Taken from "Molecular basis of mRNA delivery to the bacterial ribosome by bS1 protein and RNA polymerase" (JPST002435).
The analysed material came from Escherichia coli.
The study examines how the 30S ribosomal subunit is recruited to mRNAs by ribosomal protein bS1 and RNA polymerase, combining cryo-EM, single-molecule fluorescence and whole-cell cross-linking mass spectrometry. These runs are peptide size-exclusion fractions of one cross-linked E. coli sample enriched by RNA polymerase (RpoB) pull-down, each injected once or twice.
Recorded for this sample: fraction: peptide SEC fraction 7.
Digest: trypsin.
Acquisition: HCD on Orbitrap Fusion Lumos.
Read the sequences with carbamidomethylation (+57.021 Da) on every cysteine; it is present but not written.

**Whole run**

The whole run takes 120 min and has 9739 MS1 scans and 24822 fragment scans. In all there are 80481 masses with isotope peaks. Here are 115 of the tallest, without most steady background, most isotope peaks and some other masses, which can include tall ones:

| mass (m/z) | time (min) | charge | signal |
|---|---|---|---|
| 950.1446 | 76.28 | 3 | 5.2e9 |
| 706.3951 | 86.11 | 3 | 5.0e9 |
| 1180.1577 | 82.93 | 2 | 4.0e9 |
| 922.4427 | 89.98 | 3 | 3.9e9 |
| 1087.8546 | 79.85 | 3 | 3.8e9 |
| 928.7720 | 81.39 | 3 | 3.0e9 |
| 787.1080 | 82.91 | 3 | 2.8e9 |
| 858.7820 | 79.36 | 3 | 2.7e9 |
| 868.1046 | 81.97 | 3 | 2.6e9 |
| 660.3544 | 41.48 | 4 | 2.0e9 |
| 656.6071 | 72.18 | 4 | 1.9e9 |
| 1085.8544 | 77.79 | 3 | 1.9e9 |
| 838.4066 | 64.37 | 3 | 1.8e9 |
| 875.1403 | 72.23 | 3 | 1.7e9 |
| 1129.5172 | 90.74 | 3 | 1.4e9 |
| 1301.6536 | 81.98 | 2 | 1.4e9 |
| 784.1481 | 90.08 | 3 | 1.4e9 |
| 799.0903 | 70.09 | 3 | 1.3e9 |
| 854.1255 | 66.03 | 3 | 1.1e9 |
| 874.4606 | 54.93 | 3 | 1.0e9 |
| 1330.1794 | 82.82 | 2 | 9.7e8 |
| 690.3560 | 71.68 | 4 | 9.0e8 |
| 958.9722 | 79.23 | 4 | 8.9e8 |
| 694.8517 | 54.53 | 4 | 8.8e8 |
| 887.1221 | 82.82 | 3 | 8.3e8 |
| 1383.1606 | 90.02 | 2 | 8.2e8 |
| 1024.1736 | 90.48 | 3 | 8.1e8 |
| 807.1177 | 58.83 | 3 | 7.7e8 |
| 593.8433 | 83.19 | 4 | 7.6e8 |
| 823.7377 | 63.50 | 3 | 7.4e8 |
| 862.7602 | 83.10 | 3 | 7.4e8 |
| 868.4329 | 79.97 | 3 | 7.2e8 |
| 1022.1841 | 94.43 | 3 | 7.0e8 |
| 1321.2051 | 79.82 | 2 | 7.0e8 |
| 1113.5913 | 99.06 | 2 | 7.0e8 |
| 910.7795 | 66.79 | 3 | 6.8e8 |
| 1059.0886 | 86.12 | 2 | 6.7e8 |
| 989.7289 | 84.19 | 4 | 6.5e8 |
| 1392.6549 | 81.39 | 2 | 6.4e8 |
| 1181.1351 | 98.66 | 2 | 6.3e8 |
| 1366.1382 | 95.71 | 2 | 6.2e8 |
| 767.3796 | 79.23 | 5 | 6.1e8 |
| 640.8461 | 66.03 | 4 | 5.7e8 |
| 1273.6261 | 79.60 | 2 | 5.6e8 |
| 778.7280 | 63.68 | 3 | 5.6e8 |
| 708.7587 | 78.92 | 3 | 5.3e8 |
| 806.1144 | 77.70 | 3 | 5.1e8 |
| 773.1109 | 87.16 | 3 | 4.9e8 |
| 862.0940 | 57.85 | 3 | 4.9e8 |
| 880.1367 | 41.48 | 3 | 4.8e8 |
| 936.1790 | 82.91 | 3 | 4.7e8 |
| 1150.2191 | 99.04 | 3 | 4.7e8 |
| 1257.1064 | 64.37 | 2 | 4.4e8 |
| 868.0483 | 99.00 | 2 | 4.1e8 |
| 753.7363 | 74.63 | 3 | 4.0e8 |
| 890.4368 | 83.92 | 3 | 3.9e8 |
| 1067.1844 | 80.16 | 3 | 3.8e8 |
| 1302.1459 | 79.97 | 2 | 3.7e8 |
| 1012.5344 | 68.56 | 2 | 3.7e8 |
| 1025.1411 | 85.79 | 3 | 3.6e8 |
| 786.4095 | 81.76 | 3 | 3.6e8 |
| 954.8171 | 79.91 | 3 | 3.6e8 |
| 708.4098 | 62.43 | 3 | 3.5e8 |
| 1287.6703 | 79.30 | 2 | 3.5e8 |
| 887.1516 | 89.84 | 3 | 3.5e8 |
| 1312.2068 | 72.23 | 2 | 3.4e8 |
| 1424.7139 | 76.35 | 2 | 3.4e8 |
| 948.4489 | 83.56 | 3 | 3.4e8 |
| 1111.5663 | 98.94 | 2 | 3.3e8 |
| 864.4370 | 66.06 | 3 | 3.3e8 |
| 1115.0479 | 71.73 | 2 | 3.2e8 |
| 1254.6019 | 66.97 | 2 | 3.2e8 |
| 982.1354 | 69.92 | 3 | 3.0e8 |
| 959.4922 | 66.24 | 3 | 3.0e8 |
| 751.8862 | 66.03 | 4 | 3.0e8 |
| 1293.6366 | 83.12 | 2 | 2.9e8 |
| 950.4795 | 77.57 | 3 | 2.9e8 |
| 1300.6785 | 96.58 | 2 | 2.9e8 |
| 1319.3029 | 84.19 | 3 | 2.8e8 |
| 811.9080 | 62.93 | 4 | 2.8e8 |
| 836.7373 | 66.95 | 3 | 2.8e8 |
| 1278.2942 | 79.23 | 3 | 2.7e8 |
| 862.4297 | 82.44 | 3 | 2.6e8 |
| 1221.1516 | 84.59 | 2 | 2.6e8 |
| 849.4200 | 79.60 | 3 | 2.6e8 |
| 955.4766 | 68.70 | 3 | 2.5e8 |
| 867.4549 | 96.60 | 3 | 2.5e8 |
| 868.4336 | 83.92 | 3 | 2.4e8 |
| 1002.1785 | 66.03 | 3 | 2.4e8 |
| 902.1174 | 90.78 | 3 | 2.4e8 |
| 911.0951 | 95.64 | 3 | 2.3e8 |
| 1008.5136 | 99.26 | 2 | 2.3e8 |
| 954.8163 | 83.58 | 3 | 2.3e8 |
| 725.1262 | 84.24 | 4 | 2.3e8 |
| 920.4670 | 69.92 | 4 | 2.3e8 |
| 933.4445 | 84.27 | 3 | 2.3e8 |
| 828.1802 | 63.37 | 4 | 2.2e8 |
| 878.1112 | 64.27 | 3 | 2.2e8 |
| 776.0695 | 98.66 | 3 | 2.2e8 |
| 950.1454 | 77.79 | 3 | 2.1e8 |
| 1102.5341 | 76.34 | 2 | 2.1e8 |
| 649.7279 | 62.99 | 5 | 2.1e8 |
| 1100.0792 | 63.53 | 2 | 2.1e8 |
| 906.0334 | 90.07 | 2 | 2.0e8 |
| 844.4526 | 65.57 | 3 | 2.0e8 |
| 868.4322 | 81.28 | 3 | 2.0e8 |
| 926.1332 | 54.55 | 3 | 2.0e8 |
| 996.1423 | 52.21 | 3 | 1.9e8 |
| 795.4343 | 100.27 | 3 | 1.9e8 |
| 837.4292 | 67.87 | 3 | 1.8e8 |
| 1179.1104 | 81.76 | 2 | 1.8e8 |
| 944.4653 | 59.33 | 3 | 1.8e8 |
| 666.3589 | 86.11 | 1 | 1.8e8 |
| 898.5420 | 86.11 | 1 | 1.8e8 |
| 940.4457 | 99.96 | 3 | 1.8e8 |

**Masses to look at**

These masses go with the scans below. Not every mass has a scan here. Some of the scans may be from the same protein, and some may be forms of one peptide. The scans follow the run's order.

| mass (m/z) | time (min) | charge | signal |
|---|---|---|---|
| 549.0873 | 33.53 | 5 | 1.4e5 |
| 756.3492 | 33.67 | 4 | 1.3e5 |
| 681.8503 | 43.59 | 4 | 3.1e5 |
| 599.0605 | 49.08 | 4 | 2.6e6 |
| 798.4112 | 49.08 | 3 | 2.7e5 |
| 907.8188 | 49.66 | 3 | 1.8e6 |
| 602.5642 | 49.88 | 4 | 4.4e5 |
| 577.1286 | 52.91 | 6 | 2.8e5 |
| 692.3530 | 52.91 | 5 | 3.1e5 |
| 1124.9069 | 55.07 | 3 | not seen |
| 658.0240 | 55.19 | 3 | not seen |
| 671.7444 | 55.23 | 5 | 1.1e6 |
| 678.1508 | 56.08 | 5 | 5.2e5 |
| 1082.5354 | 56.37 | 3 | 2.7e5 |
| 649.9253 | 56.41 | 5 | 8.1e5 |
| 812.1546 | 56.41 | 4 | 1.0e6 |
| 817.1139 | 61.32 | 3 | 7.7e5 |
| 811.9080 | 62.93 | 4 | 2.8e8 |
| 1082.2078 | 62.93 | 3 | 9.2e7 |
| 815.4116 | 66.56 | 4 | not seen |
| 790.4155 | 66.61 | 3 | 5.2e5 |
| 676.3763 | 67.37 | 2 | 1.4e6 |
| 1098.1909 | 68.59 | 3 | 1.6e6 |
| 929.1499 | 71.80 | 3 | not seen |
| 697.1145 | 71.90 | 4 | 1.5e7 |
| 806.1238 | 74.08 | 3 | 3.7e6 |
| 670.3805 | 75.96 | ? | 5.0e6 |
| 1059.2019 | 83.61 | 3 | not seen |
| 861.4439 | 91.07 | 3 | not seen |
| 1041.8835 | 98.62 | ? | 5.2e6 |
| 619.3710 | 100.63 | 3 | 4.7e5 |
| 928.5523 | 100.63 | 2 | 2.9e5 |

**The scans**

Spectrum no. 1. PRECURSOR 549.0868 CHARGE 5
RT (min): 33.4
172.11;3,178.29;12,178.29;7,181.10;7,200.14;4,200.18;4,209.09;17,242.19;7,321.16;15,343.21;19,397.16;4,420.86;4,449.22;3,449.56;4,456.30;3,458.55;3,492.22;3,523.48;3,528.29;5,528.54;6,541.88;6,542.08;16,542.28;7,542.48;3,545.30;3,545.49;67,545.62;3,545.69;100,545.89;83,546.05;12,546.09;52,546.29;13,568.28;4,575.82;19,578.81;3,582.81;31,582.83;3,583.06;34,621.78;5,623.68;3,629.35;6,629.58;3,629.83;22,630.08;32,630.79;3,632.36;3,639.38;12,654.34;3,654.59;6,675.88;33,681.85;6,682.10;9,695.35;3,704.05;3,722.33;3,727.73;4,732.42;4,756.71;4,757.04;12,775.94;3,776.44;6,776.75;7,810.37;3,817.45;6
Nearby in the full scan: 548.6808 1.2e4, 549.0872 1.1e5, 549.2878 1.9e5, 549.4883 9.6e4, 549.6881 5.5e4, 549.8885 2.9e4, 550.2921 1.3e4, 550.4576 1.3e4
Fragment matches: 343.21 y3 | 172.11 y3^2+ | 456.30 y4 | 575.82 y10^2+ | 632.36 y11^2+ | 675.88 y12^2+ | 732.42 y13^2+ | 775.94 y14^2+ | 629.35 y17^3+ | 704.05 y19^3+ | 727.73 y20^3+ | 776.75 y21^3+ | 523.48 y24^5+ | 209.09 b2-NH3 | 397.16 b4-NH3 | 630.79 b12-H2O^2+ | 545.49 prec-H2O^5+ | 545.69 prec-NH3^5+ | 695.35 internal PRPTQD | 545.89 prec-NH3^5+ 13C | 546.09 prec-NH3^5+ 13C2 | 546.29 prec-NH3^5+ 13C3 | 776.44 y14^2+ 13C
Rank 1: QPGMFASHPTHSISLPRPTQDIPAR
Confidence: 90%

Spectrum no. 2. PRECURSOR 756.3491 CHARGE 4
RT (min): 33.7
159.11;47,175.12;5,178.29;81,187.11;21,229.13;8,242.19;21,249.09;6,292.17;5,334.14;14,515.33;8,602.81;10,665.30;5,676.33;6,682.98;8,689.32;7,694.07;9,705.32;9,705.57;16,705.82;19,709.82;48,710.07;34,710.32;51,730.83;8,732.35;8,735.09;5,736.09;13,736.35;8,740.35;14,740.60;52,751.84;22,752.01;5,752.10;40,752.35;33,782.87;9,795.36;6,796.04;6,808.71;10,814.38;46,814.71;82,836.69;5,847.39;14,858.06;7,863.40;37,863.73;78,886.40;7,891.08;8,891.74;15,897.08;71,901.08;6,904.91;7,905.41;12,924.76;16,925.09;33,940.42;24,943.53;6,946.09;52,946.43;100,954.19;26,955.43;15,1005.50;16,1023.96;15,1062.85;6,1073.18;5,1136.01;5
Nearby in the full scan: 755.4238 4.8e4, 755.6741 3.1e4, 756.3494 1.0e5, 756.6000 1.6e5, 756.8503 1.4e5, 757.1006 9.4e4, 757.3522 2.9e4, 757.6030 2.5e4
Fragment matches: 175.12 y1 | 515.33 y5 | 602.81 y10^2+ | 732.35 y13^2+ | 782.87 y14^2+ | 847.39 y15^2+ | 904.91 y16^2+ | 955.43 y17^2+ | 1023.96 y18^2+ | 682.98 y18^3+ | 1136.01 y20^2+ | 795.36 y21^3+ | 814.38 y22^3+ | 863.40 y23^3+ | 897.08 y24^3+ | 946.09 y25^3+ | 709.82 y25^4+ | 187.11 b2 | 334.14 b3 | 665.30 b12^2+ | 836.69 b22^3+ | 229.13 y2-NH3 | 946.43 y17-H2O^2+ | 159.11 a2 | 740.35 prec-CH4SO^4+ | 751.84 prec-H2O^4+ | 752.10 prec-NH3^4+ | 249.09 internal M(ox)T | 710.07 y25^4+ 13C | 710.32 y25^4+ 13C2 | 752.35 prec-NH3^4+ 13C | 814.71 y22^3+ 13C | 863.73 y23^3+ 13C | 905.41 y16^2+ 13C
Rank 1: SVM(ox)TFGISHHTDETGSDAW(diox)REDGLVAR
Confidence: 80%

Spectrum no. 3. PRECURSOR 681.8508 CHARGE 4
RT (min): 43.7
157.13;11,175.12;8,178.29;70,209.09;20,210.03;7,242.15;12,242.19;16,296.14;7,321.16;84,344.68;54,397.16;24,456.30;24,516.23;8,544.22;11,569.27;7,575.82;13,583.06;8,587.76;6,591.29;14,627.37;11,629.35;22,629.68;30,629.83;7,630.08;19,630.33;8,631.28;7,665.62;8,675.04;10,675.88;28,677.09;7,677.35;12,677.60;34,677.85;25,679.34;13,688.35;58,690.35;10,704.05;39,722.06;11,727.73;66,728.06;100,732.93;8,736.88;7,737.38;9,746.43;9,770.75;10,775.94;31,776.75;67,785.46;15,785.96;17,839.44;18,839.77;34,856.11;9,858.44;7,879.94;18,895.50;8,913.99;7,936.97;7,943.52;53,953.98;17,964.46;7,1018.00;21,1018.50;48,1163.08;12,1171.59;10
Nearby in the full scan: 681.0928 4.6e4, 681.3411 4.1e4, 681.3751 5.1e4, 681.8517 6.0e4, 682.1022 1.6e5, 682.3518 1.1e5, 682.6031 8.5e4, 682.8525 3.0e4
Against scan 1, the neutral mass is about 17.02 Da lighter. Recurring here: scan 1's y4, y10^2+, y12^2+, y14^2+, y17^3+, y19^3+, y20^3+ and y21^3+.
Fragment matches: 175.12 y1 | 456.30 y4 | 575.82 y10^2+ | 675.88 y12^2+ | 775.94 y14^2+ | 943.52 y17^2+ | 629.35 y17^3+ | 675.04 y18^3+ | 704.05 y19^3+ | 727.73 y20^3+ | 776.75 y21^3+ | 839.44 y23^3+ | 629.83 y23^4+ | 209.09 b2 | 397.16 b4 | 544.22 b5 | 587.76 b11^2+ | 631.28 b12^2+ | 953.98 b18-H2O^2+ | 516.23 a5 | 677.35 prec-H2O^4+ | 677.60 prec-NH3^4+ | 296.14 internal ASH | 629.68 y17^3+ 13C | 630.08 y23^4+ 13C | 630.33 y23^4+ 13C2 | 677.85 prec-NH3^4+ 13C | 728.06 y20^3+ 13C | 839.77 y23^3+ 13C
Rank 1: (pyro)-QPGMFASHPTHSISLPRPTQDIPAR
Confidence: 99%

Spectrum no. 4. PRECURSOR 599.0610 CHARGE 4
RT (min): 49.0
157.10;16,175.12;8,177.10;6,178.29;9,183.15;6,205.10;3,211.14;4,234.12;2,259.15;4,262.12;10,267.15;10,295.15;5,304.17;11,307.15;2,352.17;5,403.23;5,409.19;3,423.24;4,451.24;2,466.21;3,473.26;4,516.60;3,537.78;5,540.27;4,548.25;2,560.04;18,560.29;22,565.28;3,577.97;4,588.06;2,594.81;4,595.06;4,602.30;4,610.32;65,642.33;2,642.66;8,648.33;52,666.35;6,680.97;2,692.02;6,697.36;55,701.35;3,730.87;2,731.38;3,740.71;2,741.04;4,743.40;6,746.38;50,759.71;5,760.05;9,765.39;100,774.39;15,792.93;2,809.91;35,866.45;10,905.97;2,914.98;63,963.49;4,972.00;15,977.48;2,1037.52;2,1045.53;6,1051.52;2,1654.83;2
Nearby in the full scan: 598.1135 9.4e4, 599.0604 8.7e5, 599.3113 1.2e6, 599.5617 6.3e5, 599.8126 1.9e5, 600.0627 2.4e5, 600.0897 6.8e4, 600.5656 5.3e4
Fragment matches: 175.12 y1 | 403.23 y3 | 473.26 y8^2+ | 537.78 y9^2+ | 602.30 y10^2+ | 666.35 y11^2+ | 730.87 y12^2+ | 774.39 y13^2+ | 516.60 y13^3+ | 809.91 y14^2+ | 540.27 y14^3+ | 866.45 y15^2+ | 577.97 y15^3+ | 914.98 y16^2+ | 610.32 y16^3+ | 972.00 y17^2+ | 648.33 y17^3+ | 1045.53 y18^2+ | 697.36 y18^3+ | 746.38 y19^3+ | 560.04 y19^4+ | 765.39 y20^3+ | 157.10 b2 | 304.17 b3 | 451.24 b4 | 565.28 b5 | 905.97 y16-H2O^2+ | 963.49 y17-NH3^2+ | 548.25 b5-NH3 | 423.24 a4 | 594.81 prec-NH3^4+ | 177.10 internal GF-CO | 183.15 internal PI-CO | 205.10 internal GF | 211.14 internal PI | 234.12 internal FN-CO | 262.12 internal FN | 267.15 internal FF-CO | 295.15 internal FF | 352.17 internal GFF | 409.19 internal FFN | 466.21 internal GFFN | 560.29 y19^4+ 13C | 595.06 prec-NH3^4+ 13C | 731.38 y12^2+ 13C
Rank 1: VGFFNPIASEKEEGTRLDLDR
Confidence: 99%

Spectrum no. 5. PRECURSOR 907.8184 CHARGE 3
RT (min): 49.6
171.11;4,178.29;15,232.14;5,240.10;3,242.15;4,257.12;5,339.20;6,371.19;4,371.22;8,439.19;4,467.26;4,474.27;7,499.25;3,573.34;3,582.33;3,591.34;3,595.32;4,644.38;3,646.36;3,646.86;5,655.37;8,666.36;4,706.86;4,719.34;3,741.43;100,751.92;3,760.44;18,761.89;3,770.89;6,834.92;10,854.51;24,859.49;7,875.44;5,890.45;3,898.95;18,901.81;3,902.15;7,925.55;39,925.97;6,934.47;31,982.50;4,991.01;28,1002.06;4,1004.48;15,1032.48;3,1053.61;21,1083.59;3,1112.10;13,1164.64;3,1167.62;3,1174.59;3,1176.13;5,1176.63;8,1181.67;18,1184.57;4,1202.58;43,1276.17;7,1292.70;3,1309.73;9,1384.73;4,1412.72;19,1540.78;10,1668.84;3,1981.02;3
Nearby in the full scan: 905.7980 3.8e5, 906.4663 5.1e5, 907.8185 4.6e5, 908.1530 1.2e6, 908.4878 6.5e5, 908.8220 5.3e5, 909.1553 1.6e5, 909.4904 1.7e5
Fragment matches: 232.14 y2 | 474.27 y4 | 573.34 y5 | 644.38 y6 | 741.43 y7 | 371.22 y7^2+ | 854.51 y8 | 925.55 y9 | 1053.61 y10 | 1181.67 y11 | 591.34 y11^2+ | 1309.73 y12 | 655.37 y12^2+ | 760.44 y14^2+ | 859.49 y16^2+ | 1002.06 y18^2+ | 1083.59 y19^2+ | 1112.10 y20^2+ | 1176.13 y21^2+ | 1276.17 y23^2+ | 171.11 b2 | 242.15 b3 | 371.19 b4 | 499.25 b5 | 719.34 b7 | 875.44 b8 | 1004.48 b9 | 1202.58 b11 | 1412.72 b13 | 706.86 b13^2+ | 1540.78 b14 | 770.89 b14^2+ | 1668.84 b15 | 834.92 b15^2+ | 898.95 b16^2+ | 934.47 b17^2+ | 1981.02 b18 | 991.01 b18^2+ | 1164.64 y11-NH3 | 582.33 y11-H2O^2+ | 1292.70 y12-NH3 | 646.36 y12-H2O^2+ | 751.92 y14-NH3^2+ | 1167.62 y21-NH3^2+ | 1184.57 b11-H2O | 761.89 b14-H2O^2+ | 890.45 b16-NH3^2+ | 925.97 b17-NH3^2+ | 982.50 b18-NH3^2+ | 1174.59 a11 | 1384.73 a13 | 901.81 prec-H2O^3+ | 902.15 prec-NH3^3+ | 257.12 internal QQ | 339.20 internal PIQ | 467.26 internal PIQQ | 595.32 internal PIQQQ | 666.36 internal PIQQQA | 646.86 y12-H2O^2+ 13C | 1176.63 y21^2+ 13C
Rank 1: AVAEQGYREPTPIQQQAIPAVLEGR
Confidence: 99%

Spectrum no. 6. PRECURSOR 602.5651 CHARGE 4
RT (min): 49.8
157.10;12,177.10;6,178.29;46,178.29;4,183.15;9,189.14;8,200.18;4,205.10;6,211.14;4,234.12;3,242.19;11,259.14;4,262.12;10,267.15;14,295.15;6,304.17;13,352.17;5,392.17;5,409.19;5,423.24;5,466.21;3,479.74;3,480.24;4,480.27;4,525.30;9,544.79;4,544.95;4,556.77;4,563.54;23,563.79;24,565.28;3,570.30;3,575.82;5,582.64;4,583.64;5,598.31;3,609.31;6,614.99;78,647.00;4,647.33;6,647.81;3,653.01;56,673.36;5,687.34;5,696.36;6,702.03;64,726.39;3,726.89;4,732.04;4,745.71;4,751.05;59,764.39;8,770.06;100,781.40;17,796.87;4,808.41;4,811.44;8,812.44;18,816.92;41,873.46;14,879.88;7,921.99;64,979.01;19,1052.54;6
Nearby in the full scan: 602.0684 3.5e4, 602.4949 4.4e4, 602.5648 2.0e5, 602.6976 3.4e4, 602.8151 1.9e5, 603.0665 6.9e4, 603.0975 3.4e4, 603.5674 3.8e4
Fragment matches: 480.27 y8^2+ | 544.79 y9^2+ | 609.31 y10^2+ | 673.36 y11^2+ | 781.40 y13^2+ | 816.92 y14^2+ | 544.95 y14^3+ | 873.46 y15^2+ | 582.64 y15^3+ | 921.99 y16^2+ | 614.99 y16^3+ | 979.01 y17^2+ | 653.01 y17^3+ | 1052.54 y18^2+ | 702.03 y18^3+ | 751.05 y19^3+ | 563.54 y19^4+ | 770.06 y20^3+ | 157.10 b2 | 304.17 b3 | 565.28 b5 | 808.41 y14-NH3^2+ | 598.31 prec-NH3^4+ | 177.10 internal GF-CO | 183.15 internal PI-CO | 205.10 internal GF | 211.14 internal PI | 234.12 internal FN-CO | 262.12 internal FN | 267.15 internal FF-CO | 295.15 internal FF | 352.17 internal GFF | 409.19 internal FFN | 466.21 internal GFFN | 563.79 y19^4+ 13C
Rank 1: VGFFNPIASEKEEGTR(me)LDLDR
Confidence: 30%
Lower-ranked matches: VGFFNPIASEKEEGTRLD(me)LDR (25%); VGFFNPIASEKEEGTRLDLDR(me) (20%); VGFFNPIASEKEEGTRLDLD(me)R (5%)

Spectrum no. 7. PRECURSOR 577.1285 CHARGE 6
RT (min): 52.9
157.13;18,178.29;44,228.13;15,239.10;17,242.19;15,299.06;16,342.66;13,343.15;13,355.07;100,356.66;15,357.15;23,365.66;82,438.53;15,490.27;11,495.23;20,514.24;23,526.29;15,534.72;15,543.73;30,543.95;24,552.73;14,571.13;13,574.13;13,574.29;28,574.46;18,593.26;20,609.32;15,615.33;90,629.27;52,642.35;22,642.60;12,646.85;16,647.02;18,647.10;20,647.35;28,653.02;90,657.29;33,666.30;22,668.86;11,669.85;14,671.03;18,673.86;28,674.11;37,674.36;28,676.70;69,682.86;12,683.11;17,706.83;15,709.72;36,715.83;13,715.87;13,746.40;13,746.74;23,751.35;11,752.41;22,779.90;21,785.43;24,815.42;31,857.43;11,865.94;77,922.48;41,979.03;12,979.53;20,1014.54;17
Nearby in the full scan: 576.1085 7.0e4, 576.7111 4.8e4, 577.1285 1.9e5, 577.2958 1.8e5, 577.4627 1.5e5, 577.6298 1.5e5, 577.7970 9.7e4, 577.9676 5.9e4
Fragment matches: 715.87 y12^2+ | 779.90 y13^2+ | 815.42 y14^2+ | 543.95 y14^3+ | 865.94 y15^2+ | 922.48 y16^2+ | 615.33 y16^3+ | 979.03 y17^2+ | 653.02 y17^3+ | 1014.54 y18^2+ | 676.70 y18^3+ | 709.72 y19^3+ | 752.41 y20^3+ | 785.43 y21^3+ | 514.24 b5 | 629.27 b6 | 365.66 b7^2+ | 552.73 b11^2+ | 666.30 b13^2+ | 715.83 b14^2+ | 751.35 b15^2+ | 857.43 y15-NH3^2+ | 356.66 b7-H2O^2+ | 357.15 b7-NH3^2+ | 543.73 b11-H2O^2+ | 593.26 b12-H2O^2+ | 657.29 b13-H2O^2+ | 706.83 b14-H2O^2+ | 574.13 prec-H2O^6+ | 574.29 prec-NH3^6+ | 228.13 internal VQ | 574.46 prec-NH3^6+ 13C | 979.53 y17^2+ 13C
Rank 1: GRDANDTGSTEVQVALLTAQINHLQGHFAEHK
Confidence: 90%

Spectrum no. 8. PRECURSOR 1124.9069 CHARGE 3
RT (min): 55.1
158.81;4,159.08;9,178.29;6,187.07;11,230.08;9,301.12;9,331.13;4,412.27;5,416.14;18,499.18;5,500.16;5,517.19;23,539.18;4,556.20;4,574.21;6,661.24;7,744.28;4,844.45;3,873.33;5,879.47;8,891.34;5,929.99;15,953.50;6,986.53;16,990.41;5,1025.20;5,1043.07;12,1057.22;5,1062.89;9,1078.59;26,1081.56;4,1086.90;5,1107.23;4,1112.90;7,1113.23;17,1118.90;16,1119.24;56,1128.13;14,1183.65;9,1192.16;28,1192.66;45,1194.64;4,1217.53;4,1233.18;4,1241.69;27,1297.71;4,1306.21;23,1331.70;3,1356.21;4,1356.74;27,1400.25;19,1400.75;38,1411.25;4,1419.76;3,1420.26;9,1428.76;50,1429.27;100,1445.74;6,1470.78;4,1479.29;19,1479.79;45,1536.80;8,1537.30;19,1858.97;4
Fragment matches: 412.27 y3 | 953.50 y8 | 1081.56 y9 | 1194.64 y10 | 1331.70 y11 | 1445.74 y12 | 879.47 y15^2+ | 1858.97 y16 | 929.99 y16^2+ | 986.53 y17^2+ | 1043.07 y18^2+ | 1078.59 y19^2+ | 1128.13 y20^2+ | 1192.16 y21^2+ | 1241.69 y22^2+ | 1306.21 y23^2+ | 1356.74 y24^2+ | 1400.25 y25^2+ | 1428.76 y26^2+ | 1479.29 y27^2+ | 1536.80 y28^2+ | 1062.89 y29^3+ | 187.07 b2 | 301.12 b3 | 416.14 b4 | 517.19 b5 | 574.21 b6 | 661.24 b7 | 891.34 b9 | 990.41 b10 | 1217.53 b12 | 1183.65 y21-NH3^2+ | 1233.18 y22-NH3^2+ | 1297.71 y23-NH3^2+ | 1419.76 y26-H2O^2+ | 1420.26 y26-NH3^2+ | 1470.78 y27-NH3^2+ | 499.18 b5-H2O | 500.16 b5-NH3 | 556.20 b6-H2O | 744.28 b8-H2O | 873.33 b9-H2O | 159.08 a2 | 1118.90 prec-H2O^3+ | 1119.24 prec-NH3^3+ | 230.08 internal ND | 331.13 internal NDT | 1192.66 y21^2+ 13C | 1400.75 y25^2+ 13C | 1429.27 y26^2+ 13C | 1479.79 y27^2+ 13C | 1537.30 y28^2+ 13C
Rank 1: DANDTGSTEVQVALLTAQINHLQGHFAEHKK
Confidence: 99%

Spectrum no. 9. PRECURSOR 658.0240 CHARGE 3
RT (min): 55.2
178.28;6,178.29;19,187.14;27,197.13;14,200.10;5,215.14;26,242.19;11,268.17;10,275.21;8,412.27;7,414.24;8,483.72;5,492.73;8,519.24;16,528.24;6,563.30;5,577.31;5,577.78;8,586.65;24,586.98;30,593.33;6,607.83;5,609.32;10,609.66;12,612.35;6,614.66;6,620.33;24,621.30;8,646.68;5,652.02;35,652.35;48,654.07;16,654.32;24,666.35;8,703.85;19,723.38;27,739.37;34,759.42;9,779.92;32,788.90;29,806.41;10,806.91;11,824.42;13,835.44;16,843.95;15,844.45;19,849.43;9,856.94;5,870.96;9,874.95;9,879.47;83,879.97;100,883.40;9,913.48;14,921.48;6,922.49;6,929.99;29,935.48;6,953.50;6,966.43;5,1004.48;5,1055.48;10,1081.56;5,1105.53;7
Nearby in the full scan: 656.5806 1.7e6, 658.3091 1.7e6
Against scan 8, this peptide measures about 1400.65 Da lighter. Shared peaks include that scan's y3, y8, y9, y15^2+ and y16^2+.
Fragment matches: 275.21 y2 | 412.27 y3 | 612.35 y5 | 759.42 y6 | 953.50 y8 | 1081.56 y9 | 666.35 y11^2+ | 723.38 y12^2+ | 779.92 y13^2+ | 843.95 y14^2+ | 879.47 y15^2+ | 586.65 y15^3+ | 929.99 y16^2+ | 620.33 y16^3+ | 215.14 b2 | 414.24 b4 | 849.43 b15^2+ | 913.48 b16^2+ | 935.48 y8-H2O | 835.44 y14-NH3^2+ | 870.96 y15-NH3^2+ | 921.48 y16-NH3^2+ | 197.13 b2-H2O | 268.17 b3-H2O | 187.14 a2 | 652.02 prec-H2O^3+ | 652.35 prec-NH3^3+ | 200.10 internal AQ | 586.98 y15^3+ 13C | 844.45 y14^2+ 13C | 879.97 y15^2+ 13C
Rank 1: LTAQINHLQGHFAEHKK
Confidence: 99%

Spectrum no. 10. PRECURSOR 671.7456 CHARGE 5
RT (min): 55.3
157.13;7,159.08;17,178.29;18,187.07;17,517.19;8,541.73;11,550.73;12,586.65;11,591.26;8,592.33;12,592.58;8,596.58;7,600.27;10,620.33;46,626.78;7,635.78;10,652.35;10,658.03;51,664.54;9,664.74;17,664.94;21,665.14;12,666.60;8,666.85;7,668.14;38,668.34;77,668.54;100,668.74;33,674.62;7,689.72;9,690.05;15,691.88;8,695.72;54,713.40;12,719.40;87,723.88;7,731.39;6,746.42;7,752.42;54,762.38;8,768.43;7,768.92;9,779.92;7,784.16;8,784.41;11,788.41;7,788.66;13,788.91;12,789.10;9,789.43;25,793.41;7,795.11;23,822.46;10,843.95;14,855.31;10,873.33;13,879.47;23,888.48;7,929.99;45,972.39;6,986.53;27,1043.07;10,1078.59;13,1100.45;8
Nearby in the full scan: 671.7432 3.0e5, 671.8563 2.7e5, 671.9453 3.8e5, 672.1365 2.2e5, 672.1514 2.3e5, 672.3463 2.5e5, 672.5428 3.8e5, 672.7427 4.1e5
Fragment matches: 779.92 y13^2+ | 843.95 y14^2+ | 879.47 y15^2+ | 586.65 y15^3+ | 929.99 y16^2+ | 620.33 y16^3+ | 986.53 y17^2+ | 658.03 y17^3+ | 1043.07 y18^2+ | 695.72 y18^3+ | 1078.59 y19^2+ | 719.40 y19^3+ | 752.42 y20^3+ | 795.11 y21^3+ | 187.07 b2 | 517.19 b5 | 873.33 b9 | 972.39 b10 | 1100.45 b11 | 855.31 b9-H2O | 159.08 a2 | 668.14 prec-H2O^5+ | 668.34 prec-NH3^5+ | 668.54 prec-NH3^5+ 13C | 668.74 prec-NH3^5+ 13C2
Rank 1: DANDTGST(-h2o)EVQVALLTAQINHLQGHFAEHKK
Confidence: 15%
Lower-ranked matches: DANDTGS(-h2o)TEVQVALLTAQINHLQGHFAEHKK (10%); DANDTGSTE(-h2o)VQVALLTAQINHLQGHFAEHKK (10%)

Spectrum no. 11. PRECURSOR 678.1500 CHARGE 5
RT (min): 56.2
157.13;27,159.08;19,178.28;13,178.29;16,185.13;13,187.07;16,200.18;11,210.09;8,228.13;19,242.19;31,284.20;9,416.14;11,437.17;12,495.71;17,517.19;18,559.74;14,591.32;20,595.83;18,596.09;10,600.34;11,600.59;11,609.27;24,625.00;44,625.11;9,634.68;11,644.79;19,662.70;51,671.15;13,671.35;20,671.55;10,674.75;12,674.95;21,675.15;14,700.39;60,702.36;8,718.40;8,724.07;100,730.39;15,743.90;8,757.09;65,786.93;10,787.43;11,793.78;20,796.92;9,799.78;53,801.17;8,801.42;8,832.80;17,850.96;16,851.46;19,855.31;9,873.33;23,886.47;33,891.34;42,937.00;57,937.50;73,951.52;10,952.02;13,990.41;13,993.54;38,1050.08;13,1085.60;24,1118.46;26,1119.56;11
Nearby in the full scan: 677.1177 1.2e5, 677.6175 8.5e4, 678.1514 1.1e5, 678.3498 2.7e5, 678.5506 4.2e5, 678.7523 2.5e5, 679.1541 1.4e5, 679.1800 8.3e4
Fragment matches: 730.39 y12^2+ | 786.93 y13^2+ | 850.96 y14^2+ | 886.47 y15^2+ | 591.32 y15^3+ | 937.00 y16^2+ | 625.00 y16^3+ | 993.54 y17^2+ | 662.70 y17^3+ | 1050.08 y18^2+ | 700.39 y18^3+ | 1085.60 y19^2+ | 724.07 y19^3+ | 757.09 y20^3+ | 799.78 y21^3+ | 832.80 y22^3+ | 187.07 b2 | 416.14 b4 | 517.19 b5 | 891.34 b9 | 990.41 b10 | 1118.46 b11 | 873.33 b9-H2O | 159.08 a2 | 674.75 prec-NH3^5+ | 157.13 internal AL-CO | 185.13 internal AL | 228.13 internal VQ | 284.20 internal VAL | 674.95 prec-NH3^5+ 13C | 675.15 prec-NH3^5+ 13C2 | 787.43 y13^2+ 13C | 851.46 y14^2+ 13C | 937.50 y16^2+ 13C
Rank 1: DANDTGSTEVQVALLTAQINHLQGHFAE(me)HKK
Confidence: 30%

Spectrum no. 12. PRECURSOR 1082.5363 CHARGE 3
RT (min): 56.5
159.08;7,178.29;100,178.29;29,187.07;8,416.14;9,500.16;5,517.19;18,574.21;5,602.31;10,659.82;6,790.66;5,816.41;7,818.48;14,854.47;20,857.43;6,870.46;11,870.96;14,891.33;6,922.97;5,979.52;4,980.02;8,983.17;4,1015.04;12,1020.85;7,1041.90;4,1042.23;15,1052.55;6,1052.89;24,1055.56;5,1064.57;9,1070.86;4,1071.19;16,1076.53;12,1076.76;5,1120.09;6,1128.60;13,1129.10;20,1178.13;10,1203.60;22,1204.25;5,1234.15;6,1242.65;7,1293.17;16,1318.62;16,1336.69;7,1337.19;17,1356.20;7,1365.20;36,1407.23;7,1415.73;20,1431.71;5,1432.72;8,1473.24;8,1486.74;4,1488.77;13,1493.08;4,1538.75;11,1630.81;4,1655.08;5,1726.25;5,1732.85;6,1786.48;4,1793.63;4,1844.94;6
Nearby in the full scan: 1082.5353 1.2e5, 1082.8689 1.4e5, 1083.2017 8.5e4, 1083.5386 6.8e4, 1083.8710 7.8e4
Against scan 8, the neutral mass is about 127.11 Da lighter. Shared peaks include that scan's b2, b4, b5, b6 and b9. Moved by the same mass, divided by the ion's charge: scan 8's y12 to 1318.62 (y11 here), y17^2+ to 922.97 (y16^2+ here), y18^2+ to 979.52 (y17^2+ here), y19^2+ to 1015.04 (y18^2+ here), y20^2+ to 1064.57 (y19^2+ here).
Fragment matches: 1203.60 y10 | 602.31 y10^2+ | 1318.62 y11 | 659.82 y11^2+ | 1431.71 y12 | 1630.81 y14 | 1844.94 y16 | 922.97 y16^2+ | 979.52 y17^2+ | 1015.04 y18^2+ | 1064.57 y19^2+ | 1128.60 y20^2+ | 1178.13 y21^2+ | 1242.65 y22^2+ | 1293.17 y23^2+ | 1336.69 y24^2+ | 1365.20 y25^2+ | 1415.73 y26^2+ | 1473.24 y27^2+ | 187.07 b2 | 416.14 b4 | 517.19 b5 | 574.21 b6 | 891.33 b9 | 857.43 y15-H2O^2+ | 1055.56 y19-H2O^2+ | 1120.09 y20-NH3^2+ | 1356.20 y25-H2O^2+ | 1407.23 y26-NH3^2+ | 500.16 b5-NH3 | 159.08 a2 | 1076.53 prec-H2O^3+ | 980.02 y17^2+ 13C | 1129.10 y20^2+ 13C | 1337.19 y24^2+ 13C | 1432.72 y12 13C
Rank 1: DANDTGSTEVQVALLTAQIN(deam)HLQGHFAEHK
Confidence: 98%

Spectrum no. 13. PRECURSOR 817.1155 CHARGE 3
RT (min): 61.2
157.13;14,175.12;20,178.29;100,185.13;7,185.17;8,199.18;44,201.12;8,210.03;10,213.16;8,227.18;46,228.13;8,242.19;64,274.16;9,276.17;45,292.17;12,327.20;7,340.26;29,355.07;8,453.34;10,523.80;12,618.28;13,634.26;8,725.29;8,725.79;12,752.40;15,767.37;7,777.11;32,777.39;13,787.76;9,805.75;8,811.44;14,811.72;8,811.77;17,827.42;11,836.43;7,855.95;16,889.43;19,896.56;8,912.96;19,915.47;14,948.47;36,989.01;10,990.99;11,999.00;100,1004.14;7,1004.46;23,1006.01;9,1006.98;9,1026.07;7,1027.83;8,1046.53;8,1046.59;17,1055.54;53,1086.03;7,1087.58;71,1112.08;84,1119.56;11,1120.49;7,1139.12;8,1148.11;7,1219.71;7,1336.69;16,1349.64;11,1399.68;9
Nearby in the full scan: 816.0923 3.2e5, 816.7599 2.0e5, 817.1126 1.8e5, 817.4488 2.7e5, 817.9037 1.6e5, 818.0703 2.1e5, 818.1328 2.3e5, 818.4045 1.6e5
Fragment matches: 175.12 y1 | 889.43 y8 | 1004.46 y9 | 777.39 y14^2+ | 912.96 y16^2+ | 948.47 y17^2+ | 999.00 y18^2+ | 1055.54 y19^2+ | 1112.08 y20^2+ | 227.18 b2 | 340.26 b3 | 453.34 b4 | 896.56 b8 | 1219.71 b11 | 1046.53 y19-H2O^2+ | 199.18 a2 | 811.44 prec-NH3^3+ | 157.13 internal AI-CO | 185.13 internal AI
Rank 1: LILLTADRPPELIDCGANQAIR
Confidence: 90%

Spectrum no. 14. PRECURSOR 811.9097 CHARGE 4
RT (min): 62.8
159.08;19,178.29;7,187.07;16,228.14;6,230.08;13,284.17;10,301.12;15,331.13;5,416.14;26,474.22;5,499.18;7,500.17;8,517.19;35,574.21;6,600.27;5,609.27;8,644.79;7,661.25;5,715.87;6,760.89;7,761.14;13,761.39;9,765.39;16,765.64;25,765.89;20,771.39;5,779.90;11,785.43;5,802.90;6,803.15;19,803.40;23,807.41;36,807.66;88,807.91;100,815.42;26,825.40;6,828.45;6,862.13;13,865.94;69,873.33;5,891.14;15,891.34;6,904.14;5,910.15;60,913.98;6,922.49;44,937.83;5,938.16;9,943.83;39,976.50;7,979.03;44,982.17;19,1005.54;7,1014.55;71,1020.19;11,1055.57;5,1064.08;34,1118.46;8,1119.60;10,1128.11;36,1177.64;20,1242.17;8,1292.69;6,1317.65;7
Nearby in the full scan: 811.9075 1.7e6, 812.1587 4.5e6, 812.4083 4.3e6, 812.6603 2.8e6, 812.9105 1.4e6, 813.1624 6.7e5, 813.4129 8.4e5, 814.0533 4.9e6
Against scan 12, the neutral mass is about 0.98 Da lighter. Recurring here: that scan's b2, b4, b5, b6 and b9. Moved by the same mass, divided by the ion's charge: that scan's y11 to 1317.65, y16^2+ to 922.49, y17^2+ to 979.03, y18^2+ to 1014.55, y19^2+ to 1064.08.
Fragment matches: 284.17 y2 | 825.40 y7 | 1317.65 y11 | 715.87 y12^2+ | 779.90 y13^2+ | 815.42 y14^2+ | 865.94 y15^2+ | 922.49 y16^2+ | 979.03 y17^2+ | 1014.55 y18^2+ | 1064.08 y19^2+ | 1128.11 y20^2+ | 1177.64 y21^2+ | 785.43 y21^3+ | 1242.17 y22^2+ | 828.45 y22^3+ | 1292.69 y23^2+ | 862.13 y23^3+ | 891.14 y24^3+ | 910.15 y25^3+ | 943.83 y26^3+ | 982.17 y27^3+ | 1020.19 y28^3+ | 765.39 y28^4+ | 187.07 b2 | 301.12 b3 | 416.14 b4 | 517.19 b5 | 574.21 b6 | 661.25 b7 | 891.34 b9 | 1118.46 b11 | 771.39 y13-NH3^2+ | 913.98 y16-NH3^2+ | 1005.54 y18-H2O^2+ | 1055.57 y19-NH3^2+ | 1119.60 y20-NH3^2+ | 499.18 b5-H2O | 500.17 b5-NH3 | 873.33 b9-H2O | 159.08 a2 | 807.41 prec-H2O^4+ | 807.66 prec-NH3^4+ | 228.14 internal VQ | 230.08 internal ND | 331.13 internal NDT | 765.64 y28^4+ 13C | 765.89 y28^4+ 13C2 | 807.91 prec-NH3^4+ 13C
Rank 1: DANDTGSTEVQVALLTAQINHLQGHFAEHK
Confidence: 99%

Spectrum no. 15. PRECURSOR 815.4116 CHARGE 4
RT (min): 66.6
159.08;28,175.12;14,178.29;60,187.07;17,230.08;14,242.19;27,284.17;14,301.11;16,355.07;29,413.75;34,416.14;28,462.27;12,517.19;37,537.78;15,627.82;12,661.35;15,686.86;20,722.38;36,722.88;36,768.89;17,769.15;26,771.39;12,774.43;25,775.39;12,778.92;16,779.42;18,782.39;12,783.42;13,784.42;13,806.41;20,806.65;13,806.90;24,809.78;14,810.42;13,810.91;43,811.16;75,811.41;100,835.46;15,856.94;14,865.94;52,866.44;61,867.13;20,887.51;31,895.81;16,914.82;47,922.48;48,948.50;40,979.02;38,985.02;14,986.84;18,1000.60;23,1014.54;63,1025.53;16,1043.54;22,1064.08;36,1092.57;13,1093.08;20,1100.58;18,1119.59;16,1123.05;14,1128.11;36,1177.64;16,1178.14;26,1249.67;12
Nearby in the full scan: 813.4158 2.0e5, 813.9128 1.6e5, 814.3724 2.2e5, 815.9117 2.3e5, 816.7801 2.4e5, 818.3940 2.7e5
Fragment matches: 284.17 y2 | 865.94 y15^2+ | 922.48 y16^2+ | 979.02 y17^2+ | 1014.54 y18^2+ | 1064.08 y19^2+ | 1128.11 y20^2+ | 1177.64 y21^2+ | 895.81 y24^3+ | 914.82 y25^3+ | 948.50 y26^3+ | 986.84 y27^3+ | 768.89 y28^4+ | 187.07 b2 | 301.11 b3 | 416.14 b4 | 517.19 b5 | 771.39 y13-NH3^2+ | 806.41 y14-H2O^2+ | 806.90 y14-NH3^2+ | 856.94 y15-H2O^2+ | 1119.59 y20-NH3^2+ | 159.08 a2 | 810.91 prec-H2O^4+ | 811.16 prec-NH3^4+ | 230.08 internal ND | 769.15 y28^4+ 13C | 811.41 prec-NH3^4+ 13C | 866.44 y15^2+ 13C | 1178.14 y21^2+ 13C
Rank 1: DANDTGSTE(me)VQVALLTAQINHLQGHFAEHK
Confidence: 35%

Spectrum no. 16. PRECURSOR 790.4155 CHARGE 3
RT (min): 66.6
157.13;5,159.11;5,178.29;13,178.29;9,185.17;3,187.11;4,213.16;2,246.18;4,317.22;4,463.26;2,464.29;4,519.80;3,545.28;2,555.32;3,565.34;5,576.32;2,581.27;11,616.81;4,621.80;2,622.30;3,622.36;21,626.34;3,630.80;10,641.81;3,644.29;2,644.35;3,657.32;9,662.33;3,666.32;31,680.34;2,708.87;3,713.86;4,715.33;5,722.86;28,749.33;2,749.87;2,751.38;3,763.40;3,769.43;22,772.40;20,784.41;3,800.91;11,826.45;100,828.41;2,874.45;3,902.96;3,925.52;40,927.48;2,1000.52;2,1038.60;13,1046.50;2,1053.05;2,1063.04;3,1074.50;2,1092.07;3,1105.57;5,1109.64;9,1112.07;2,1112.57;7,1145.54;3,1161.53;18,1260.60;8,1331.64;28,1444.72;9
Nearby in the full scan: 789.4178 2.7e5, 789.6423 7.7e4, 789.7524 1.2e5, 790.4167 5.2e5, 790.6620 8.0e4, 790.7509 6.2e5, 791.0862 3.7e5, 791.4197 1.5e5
Fragment matches: 246.18 y2 | 317.22 y3 | 159.11 y3^2+ | 464.29 y4 | 565.34 y5 | 622.36 y6 | 769.43 y7 | 826.45 y8 | 925.52 y9 | 463.26 y9^2+ | 1038.60 y10 | 519.80 y10^2+ | 1109.64 y11 | 555.32 y11^2+ | 1092.07 y21^2+ | 187.11 b2 | 874.45 b8 | 1046.50 b10 | 1161.53 b11 | 581.27 b11^2+ | 1260.60 b12 | 630.80 b12^2+ | 1331.64 b13 | 666.32 b13^2+ | 1444.72 b14 | 722.86 b14^2+ | 772.40 b15^2+ | 800.91 b16^2+ | 902.96 b18^2+ | 1112.07 b22^2+ | 621.80 b12-H2O^2+ | 657.32 b13-H2O^2+ | 713.86 b14-H2O^2+ | 763.40 b15-H2O^2+ | 784.41 prec-H2O^3+ | 185.17 internal LV-CO | 213.16 internal LV | 622.30 b12-H2O^2+ 13C
Rank 1: SVTESLKEGDDVALVGFGTFAVK
Confidence: 99%

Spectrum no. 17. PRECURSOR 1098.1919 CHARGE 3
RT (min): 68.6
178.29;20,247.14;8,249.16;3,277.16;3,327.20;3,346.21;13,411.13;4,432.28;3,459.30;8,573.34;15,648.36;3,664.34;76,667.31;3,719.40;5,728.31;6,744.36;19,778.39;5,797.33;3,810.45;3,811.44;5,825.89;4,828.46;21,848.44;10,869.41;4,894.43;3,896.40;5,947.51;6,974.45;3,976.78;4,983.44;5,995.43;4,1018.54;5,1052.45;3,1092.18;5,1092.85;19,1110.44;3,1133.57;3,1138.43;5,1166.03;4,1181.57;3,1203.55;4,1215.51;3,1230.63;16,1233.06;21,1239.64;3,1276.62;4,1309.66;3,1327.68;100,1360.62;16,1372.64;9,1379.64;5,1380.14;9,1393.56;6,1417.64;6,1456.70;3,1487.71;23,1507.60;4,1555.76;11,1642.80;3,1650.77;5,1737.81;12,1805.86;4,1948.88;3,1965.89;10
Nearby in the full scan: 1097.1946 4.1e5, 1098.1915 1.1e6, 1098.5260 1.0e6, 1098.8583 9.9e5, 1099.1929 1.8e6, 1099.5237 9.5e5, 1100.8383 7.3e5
Fragment matches: 432.28 y4 | 648.36 y6 | 719.40 y7 | 848.44 y8 | 947.51 y9 | 1018.54 y10 | 1133.57 y11 | 1230.63 y12 | 1327.68 y13 | 664.34 y13^2+ | 1487.71 y14 | 744.36 y14^2+ | 1650.77 y15 | 825.89 y15^2+ | 1737.81 y16 | 869.41 y16^2+ | 1233.06 y23^2+ | 1360.62 y26^2+ | 1417.64 y27^2+ | 247.14 b2 | 346.21 b3 | 459.30 b4 | 573.34 b5 | 828.46 b8 | 1239.64 b12 | 1456.70 b14 | 1555.76 b15 | 1642.80 b16 | 1805.86 b17 | 1965.89 b18 | 1309.66 y13-H2O | 810.45 b8-H2O | 811.44 b8-NH3 | 1948.88 b18-NH3 | 1092.18 prec-H2O^3+ | 327.20 internal VIN | 411.13 internal SYC
Rank 1: VFVINPGTPNAECGVSYCPPDAVEATDTALK
Confidence: 99%

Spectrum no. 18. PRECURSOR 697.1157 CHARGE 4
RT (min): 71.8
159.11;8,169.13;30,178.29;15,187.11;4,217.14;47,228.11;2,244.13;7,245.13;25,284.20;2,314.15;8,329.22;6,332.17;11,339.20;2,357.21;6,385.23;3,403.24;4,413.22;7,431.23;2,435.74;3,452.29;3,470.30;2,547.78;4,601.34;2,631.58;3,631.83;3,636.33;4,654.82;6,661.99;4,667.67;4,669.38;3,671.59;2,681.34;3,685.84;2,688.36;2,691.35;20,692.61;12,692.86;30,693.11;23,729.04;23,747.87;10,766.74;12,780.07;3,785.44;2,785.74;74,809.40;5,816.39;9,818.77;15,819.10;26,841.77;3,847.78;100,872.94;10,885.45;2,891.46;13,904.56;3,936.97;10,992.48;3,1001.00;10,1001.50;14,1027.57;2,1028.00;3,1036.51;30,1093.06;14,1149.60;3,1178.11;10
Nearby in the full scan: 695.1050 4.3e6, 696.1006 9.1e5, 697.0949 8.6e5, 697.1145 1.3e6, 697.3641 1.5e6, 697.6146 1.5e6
Fragment matches: 809.40 y7 | 547.78 y9^2+ | 654.82 y11^2+ | 747.87 y12^2+ | 816.39 y13^2+ | 872.94 y14^2+ | 936.97 y15^2+ | 1001.00 y16^2+ | 667.67 y16^3+ | 1036.51 y17^2+ | 691.35 y17^3+ | 1093.06 y18^2+ | 729.04 y18^3+ | 1149.60 y19^2+ | 766.74 y19^3+ | 1178.11 y20^2+ | 785.74 y20^3+ | 818.77 y21^3+ | 847.78 y22^3+ | 891.46 y23^3+ | 245.13 b2 | 332.17 b3 | 431.23 b4 | 601.34 b6 | 992.48 y16-NH3^2+ | 1028.00 y17-NH3^2+ | 314.15 b3-H2O | 413.22 b4-H2O | 217.14 a2 | 403.24 a4 | 692.61 prec-H2O^4+ | 692.86 prec-NH3^4+ | 159.11 internal SV-CO | 187.11 internal SV | 244.13 internal SVG | 284.20 internal GLI | 357.21 internal SVGL | 693.11 prec-NH3^4+ 13C | 819.10 y21^3+ 13C | 1001.50 y16^2+ 13C
Rank 1: LMSVGLIAQQLHWVDREPFTGTMR
Confidence: 99%

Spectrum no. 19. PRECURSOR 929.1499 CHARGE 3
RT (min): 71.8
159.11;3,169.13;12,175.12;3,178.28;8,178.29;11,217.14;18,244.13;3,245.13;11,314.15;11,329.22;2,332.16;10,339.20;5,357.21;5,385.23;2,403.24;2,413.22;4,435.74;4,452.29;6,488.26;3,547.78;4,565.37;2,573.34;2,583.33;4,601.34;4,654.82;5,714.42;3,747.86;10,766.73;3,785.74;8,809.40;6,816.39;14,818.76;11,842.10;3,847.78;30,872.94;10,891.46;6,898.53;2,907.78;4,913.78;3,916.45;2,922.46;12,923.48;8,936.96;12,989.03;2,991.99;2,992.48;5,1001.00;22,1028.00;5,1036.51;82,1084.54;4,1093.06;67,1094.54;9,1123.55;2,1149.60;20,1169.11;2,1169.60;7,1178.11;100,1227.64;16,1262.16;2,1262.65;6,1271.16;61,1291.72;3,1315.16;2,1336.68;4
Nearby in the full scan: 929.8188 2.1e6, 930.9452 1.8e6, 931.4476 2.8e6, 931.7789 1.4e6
Same neutral mass as scan 18, in a different charge state and at about the same time. The peaks in common include that scan's y16^2+, y17^2+, y18^2+, y19^2+, y20^2+, y21^3+, y22^3+ and y23^3+.
Fragment matches: 175.12 y1 | 809.40 y7 | 1094.54 y9 | 547.78 y9^2+ | 654.82 y11^2+ | 747.86 y12^2+ | 816.39 y13^2+ | 872.94 y14^2+ | 936.96 y15^2+ | 1001.00 y16^2+ | 1036.51 y17^2+ | 1093.06 y18^2+ | 1149.60 y19^2+ | 1178.11 y20^2+ | 1227.64 y21^2+ | 818.76 y21^3+ | 1271.16 y22^2+ | 847.78 y22^3+ | 1336.68 y23^2+ | 891.46 y23^3+ | 245.13 b2 | 332.16 b3 | 488.26 b5 | 601.34 b6 | 714.42 b7 | 1291.72 b12 | 989.03 b17^2+ | 991.99 y16-H2O^2+ | 992.48 y16-NH3^2+ | 1028.00 y17-NH3^2+ | 1084.54 y18-NH3^2+ | 1169.11 y20-H2O^2+ | 1169.60 y20-NH3^2+ | 1262.16 y22-H2O^2+ | 1262.65 y22-NH3^2+ | 314.15 b3-H2O | 413.22 b4-H2O | 583.33 b6-H2O | 217.14 a2 | 573.34 a6 | 923.48 prec-NH3^3+ | 244.13 internal SVG | 357.21 internal SVGL
Rank 1: LMSVGLIAQQLHWVDREPFTGTMR
Confidence: 99%

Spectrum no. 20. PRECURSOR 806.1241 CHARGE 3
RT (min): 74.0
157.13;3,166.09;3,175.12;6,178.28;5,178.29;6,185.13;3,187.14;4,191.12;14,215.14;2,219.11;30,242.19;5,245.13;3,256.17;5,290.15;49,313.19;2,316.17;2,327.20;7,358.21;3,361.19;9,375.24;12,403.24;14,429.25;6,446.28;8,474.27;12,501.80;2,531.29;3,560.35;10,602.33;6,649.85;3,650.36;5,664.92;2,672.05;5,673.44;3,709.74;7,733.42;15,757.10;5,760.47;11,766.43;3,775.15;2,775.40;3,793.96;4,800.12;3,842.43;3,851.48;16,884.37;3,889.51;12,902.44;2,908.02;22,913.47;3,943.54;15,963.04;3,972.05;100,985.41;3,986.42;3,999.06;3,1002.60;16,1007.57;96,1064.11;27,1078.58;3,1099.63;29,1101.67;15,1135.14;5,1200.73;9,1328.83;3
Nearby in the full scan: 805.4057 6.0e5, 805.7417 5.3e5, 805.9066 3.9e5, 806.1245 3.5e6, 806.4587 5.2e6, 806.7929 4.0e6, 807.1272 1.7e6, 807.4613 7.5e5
Fragment matches: 175.12 y1 | 560.35 y5 | 673.44 y6 | 760.47 y7 | 889.51 y8 | 1002.60 y9 | 501.80 y9^2+ | 1101.67 y10 | 1200.73 y11 | 1328.83 y12 | 664.92 y12^2+ | 793.96 y14^2+ | 851.48 y15^2+ | 908.02 y16^2+ | 943.54 y17^2+ | 972.05 y18^2+ | 1007.57 y19^2+ | 1064.11 y20^2+ | 709.74 y20^3+ | 1099.63 y21^2+ | 733.42 y21^3+ | 1135.14 y22^2+ | 757.10 y22^3+ | 219.11 b2 | 290.15 b3 | 403.24 b4 | 474.27 b5 | 531.29 b6 | 602.33 b7 | 963.04 y18-H2O^2+ | 999.06 y19-NH3^2+ | 191.12 a2 | 375.24 a4 | 446.28 a5 | 800.12 prec-H2O^3+ | 157.13 internal AL-CO | 185.13 internal AL | 242.19 internal IK | 256.17 internal AAL | 313.19 internal ALAG | 327.20 internal AALA
Rank 1: FAALAGAIDEEKVVLESLGSIKR
Confidence: 99%

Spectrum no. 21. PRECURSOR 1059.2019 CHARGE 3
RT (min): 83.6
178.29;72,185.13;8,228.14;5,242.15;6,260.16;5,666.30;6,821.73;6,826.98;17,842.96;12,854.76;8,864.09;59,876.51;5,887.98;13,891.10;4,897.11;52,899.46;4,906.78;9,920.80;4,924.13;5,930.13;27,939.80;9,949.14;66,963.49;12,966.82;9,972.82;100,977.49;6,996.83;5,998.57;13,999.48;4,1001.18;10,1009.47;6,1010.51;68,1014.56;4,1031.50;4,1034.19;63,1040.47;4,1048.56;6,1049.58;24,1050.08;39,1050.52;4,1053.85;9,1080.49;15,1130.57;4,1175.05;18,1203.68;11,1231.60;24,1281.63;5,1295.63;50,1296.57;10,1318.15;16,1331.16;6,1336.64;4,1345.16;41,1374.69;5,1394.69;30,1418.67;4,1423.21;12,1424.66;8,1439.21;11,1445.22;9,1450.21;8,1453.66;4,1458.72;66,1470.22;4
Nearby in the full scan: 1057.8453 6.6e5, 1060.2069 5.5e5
Fragment matches: 260.16 y3 | 1048.56 y20^2+ | 666.30 b6 | 1080.49 b9 | 1296.57 b11 | 1424.66 b12 | 1175.05 b20^2+ | 1231.60 b21^2+ | 1295.63 b22^2+ | 1345.16 b23^2+ | 1394.69 b24^2+ | 1423.21 b25^2+ | 1458.72 b26^2+ | 242.15 y3-H2O | 1336.64 b23-NH3^2+ | 1450.21 b26-NH3^2+ | 228.14 internal VGA
Rank 1: GWEGVHWLDSEKPEQARDEVLQVVGAIAG
Confidence: 90%

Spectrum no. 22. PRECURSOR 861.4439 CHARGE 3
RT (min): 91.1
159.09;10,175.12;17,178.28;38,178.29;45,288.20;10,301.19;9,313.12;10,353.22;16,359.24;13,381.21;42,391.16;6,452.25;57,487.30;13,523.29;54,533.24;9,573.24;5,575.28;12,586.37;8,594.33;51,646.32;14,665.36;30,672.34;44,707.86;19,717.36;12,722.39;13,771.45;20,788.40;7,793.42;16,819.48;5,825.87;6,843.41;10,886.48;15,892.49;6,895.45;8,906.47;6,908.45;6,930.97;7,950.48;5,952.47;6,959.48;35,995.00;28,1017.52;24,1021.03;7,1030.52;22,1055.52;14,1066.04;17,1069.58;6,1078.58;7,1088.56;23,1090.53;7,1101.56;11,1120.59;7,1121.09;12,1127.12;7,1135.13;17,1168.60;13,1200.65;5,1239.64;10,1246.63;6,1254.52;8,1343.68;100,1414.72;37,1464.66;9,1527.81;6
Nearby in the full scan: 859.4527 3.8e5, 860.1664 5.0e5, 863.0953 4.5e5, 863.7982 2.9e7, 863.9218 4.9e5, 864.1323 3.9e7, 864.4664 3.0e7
Fragment matches: 175.12 y1 | 288.20 y2 | 359.24 y3 | 487.30 y4 | 586.37 y5 | 771.45 y7 | 886.48 y8 | 1017.52 y9 | 1088.56 y10 | 1246.63 y12 | 1343.68 y13 | 672.34 y13^2+ | 1414.72 y14 | 707.86 y14^2+ | 1527.81 y15 | 895.45 y17^2+ | 930.97 y18^2+ | 959.48 y19^2+ | 995.00 y20^2+ | 1030.52 y21^2+ | 1066.04 y22^2+ | 1101.56 y23^2+ | 381.21 b4 | 452.25 b5 | 523.29 b6 | 594.33 b7 | 665.36 b8 | 722.39 b9 | 793.42 b10 | 908.45 b11 | 1055.52 b12 | 1168.60 b13 | 1239.64 b14 | 950.48 y19-H2O^2+ | 353.22 a4 | 391.16 internal GADF | 573.24 internal PSAAMD
Rank 1: (pyro)-QAVVAAAAGADFIAPSAAMDGQVQAIR
Confidence: 99%

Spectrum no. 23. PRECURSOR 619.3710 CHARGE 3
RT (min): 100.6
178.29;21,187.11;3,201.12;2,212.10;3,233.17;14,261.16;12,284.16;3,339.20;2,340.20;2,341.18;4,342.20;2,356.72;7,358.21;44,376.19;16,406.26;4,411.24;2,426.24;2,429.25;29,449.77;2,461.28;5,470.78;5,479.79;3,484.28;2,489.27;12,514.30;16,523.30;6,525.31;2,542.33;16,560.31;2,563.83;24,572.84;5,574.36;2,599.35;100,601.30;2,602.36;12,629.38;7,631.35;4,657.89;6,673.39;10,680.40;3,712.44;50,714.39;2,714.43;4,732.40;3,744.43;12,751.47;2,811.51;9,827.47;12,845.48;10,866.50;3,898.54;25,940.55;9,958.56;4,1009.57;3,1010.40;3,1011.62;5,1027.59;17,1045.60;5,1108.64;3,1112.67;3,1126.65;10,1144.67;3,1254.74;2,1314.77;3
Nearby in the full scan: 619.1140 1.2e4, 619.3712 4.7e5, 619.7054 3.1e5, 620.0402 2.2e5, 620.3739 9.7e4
Fragment matches: 358.21 y3 | 429.25 y4 | 542.33 y5 | 599.35 y6 | 712.44 y7 | 356.72 y7^2+ | 811.51 y8 | 406.26 y8^2+ | 898.54 y9 | 449.77 y9^2+ | 1011.62 y10 | 1112.67 y11 | 1254.74 y13 | 261.16 b2 | 376.19 b3 | 489.27 b4 | 602.36 b5 | 673.39 b6 | 744.43 b7 | 845.48 b8 | 958.56 b9 | 1045.60 b10 | 1144.67 b11 | 1314.77 b13 | 340.20 y3-H2O | 341.18 y3-NH3 | 411.24 y4-H2O | 525.31 y5-NH3 | 827.47 b8-H2O | 940.55 b9-H2O | 1027.59 b10-H2O | 1126.65 b11-H2O | 233.17 a2 | 461.28 a4 | 574.36 a5 | 187.11 internal SV | 201.12 internal IS | 212.10 internal PN | 339.20 internal GIAP | 342.20 internal DII
Rank 1: LFDIIAATISVLGIAPNK
Confidence: 99%

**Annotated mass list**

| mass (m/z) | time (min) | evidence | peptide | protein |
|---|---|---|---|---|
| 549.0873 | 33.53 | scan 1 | QPGMFASHPTHSISLPRPTQDIPAR | menD |
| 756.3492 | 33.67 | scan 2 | SVM(ox)TFGISHHTDETGSDAW(diox)REDGLVAR (uncertain) | hemB, if the peptide is right |
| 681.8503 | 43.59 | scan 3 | (pyro)-QPGMFASHPTHSISLPRPTQDIPAR | menD |
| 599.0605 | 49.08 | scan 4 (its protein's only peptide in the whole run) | VGFFNPIASEKEEGTRLDLDR | rpsP (rests on one peptide) |
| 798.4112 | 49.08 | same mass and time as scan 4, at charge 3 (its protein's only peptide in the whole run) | VGFFNPIASEKEEGTRLDLDR | rpsP (rests on one peptide) |
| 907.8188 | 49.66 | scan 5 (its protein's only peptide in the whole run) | AVAEQGYREPTPIQQQAIPAVLEGR | rhlE (rests on one peptide) |
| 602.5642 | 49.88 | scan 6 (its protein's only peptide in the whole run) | VGFFNPIASEKEEGTR(me)LDLDR (site uncertain) | rpsP (rests on one peptide) |
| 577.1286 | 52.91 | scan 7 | GRDANDTGSTEVQVALLTAQINHLQGHFAEHK | rpsO |
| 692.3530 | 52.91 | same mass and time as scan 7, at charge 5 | GRDANDTGSTEVQVALLTAQINHLQGHFAEHK | rpsO |
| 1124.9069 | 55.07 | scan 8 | DANDTGSTEVQVALLTAQINHLQGHFAEHKK | rpsO |
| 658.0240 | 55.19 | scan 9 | LTAQINHLQGHFAEHKK | rpsO |
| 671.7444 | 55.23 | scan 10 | DANDTGST(-h2o)EVQVALLTAQINHLQGHFAEHKK (only a guess) | rpsO, if the peptide is right |
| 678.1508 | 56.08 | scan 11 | DANDTGSTEVQVALLTAQINHLQGHFAE(me)HKK (only a guess) | rpsO, if the peptide is right |
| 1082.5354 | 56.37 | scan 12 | DANDTGSTEVQVALLTAQIN(deam)HLQGHFAEHK | rpsO |
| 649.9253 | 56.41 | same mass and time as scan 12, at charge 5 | DANDTGSTEVQVALLTAQIN(deam)HLQGHFAEHK | rpsO |
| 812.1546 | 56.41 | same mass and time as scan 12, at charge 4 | DANDTGSTEVQVALLTAQIN(deam)HLQGHFAEHK | rpsO |
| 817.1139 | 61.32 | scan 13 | LILLTADRPPELIDCGANQAIR | menD |
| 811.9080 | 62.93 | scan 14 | DANDTGSTEVQVALLTAQINHLQGHFAEHK | rpsO |
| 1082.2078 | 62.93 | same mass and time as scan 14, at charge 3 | DANDTGSTEVQVALLTAQINHLQGHFAEHK | rpsO |
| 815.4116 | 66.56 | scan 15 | DANDTGSTE(me)VQVALLTAQINHLQGHFAEHK (only a guess) | rpsO, if the peptide is right |
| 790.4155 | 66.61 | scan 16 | SVTESLKEGDDVALVGFGTFAVK | hupB |
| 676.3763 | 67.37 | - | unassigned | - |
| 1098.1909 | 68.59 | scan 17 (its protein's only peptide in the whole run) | VFVINPGTPNAECGVSYCPPDAVEATDTALK | nfuA (rests on one peptide) |
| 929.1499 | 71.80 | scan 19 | LMSVGLIAQQLHWVDREPFTGTMR | mnmA |
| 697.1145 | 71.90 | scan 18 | LMSVGLIAQQLHWVDREPFTGTMR | mnmA |
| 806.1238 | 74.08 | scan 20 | FAALAGAIDEEKVVLESLGSIKR | hemB |
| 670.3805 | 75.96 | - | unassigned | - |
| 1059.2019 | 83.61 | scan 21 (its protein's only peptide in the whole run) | GWEGVHWLDSEKPEQARDEVLQVVGAIAG | miaA (rests on one peptide) |
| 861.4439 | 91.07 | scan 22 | (pyro)-QAVVAAAAGADFIAPSAAMDGQVQAIR | hemB |
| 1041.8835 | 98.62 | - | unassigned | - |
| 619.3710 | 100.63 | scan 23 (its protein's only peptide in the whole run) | LFDIIAATISVLGIAPNK | rlmL (rests on one peptide) |
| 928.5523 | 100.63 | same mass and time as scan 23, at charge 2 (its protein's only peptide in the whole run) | LFDIIAATISVLGIAPNK | rlmL (rests on one peptide) |

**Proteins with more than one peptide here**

- Scans 1, 3 and 13: 2 peptides of 2-succinyl-5-enolpyruvyl-6-hydroxy-3-cyclohexene-1-carboxylate synthase (menD, Q8XDX8). These scans cover residues 100-146 of its 556 residues.
- Scans 7, 8, 9, 12 and 14: 4 peptides of Small ribosomal subunit protein uS15 (rpsO, Q8X9M2). These scans cover residues 16-48 of its 89 residues. Scans 10, 11 and 15 may belong here too.
- Scans 20 and 22: 2 peptides of Delta-aminolevulinic acid dehydratase (hemB, P0ACB2). These scans cover residues 150-176 and 281-303 of its 324 residues. Scan 2 may belong here too.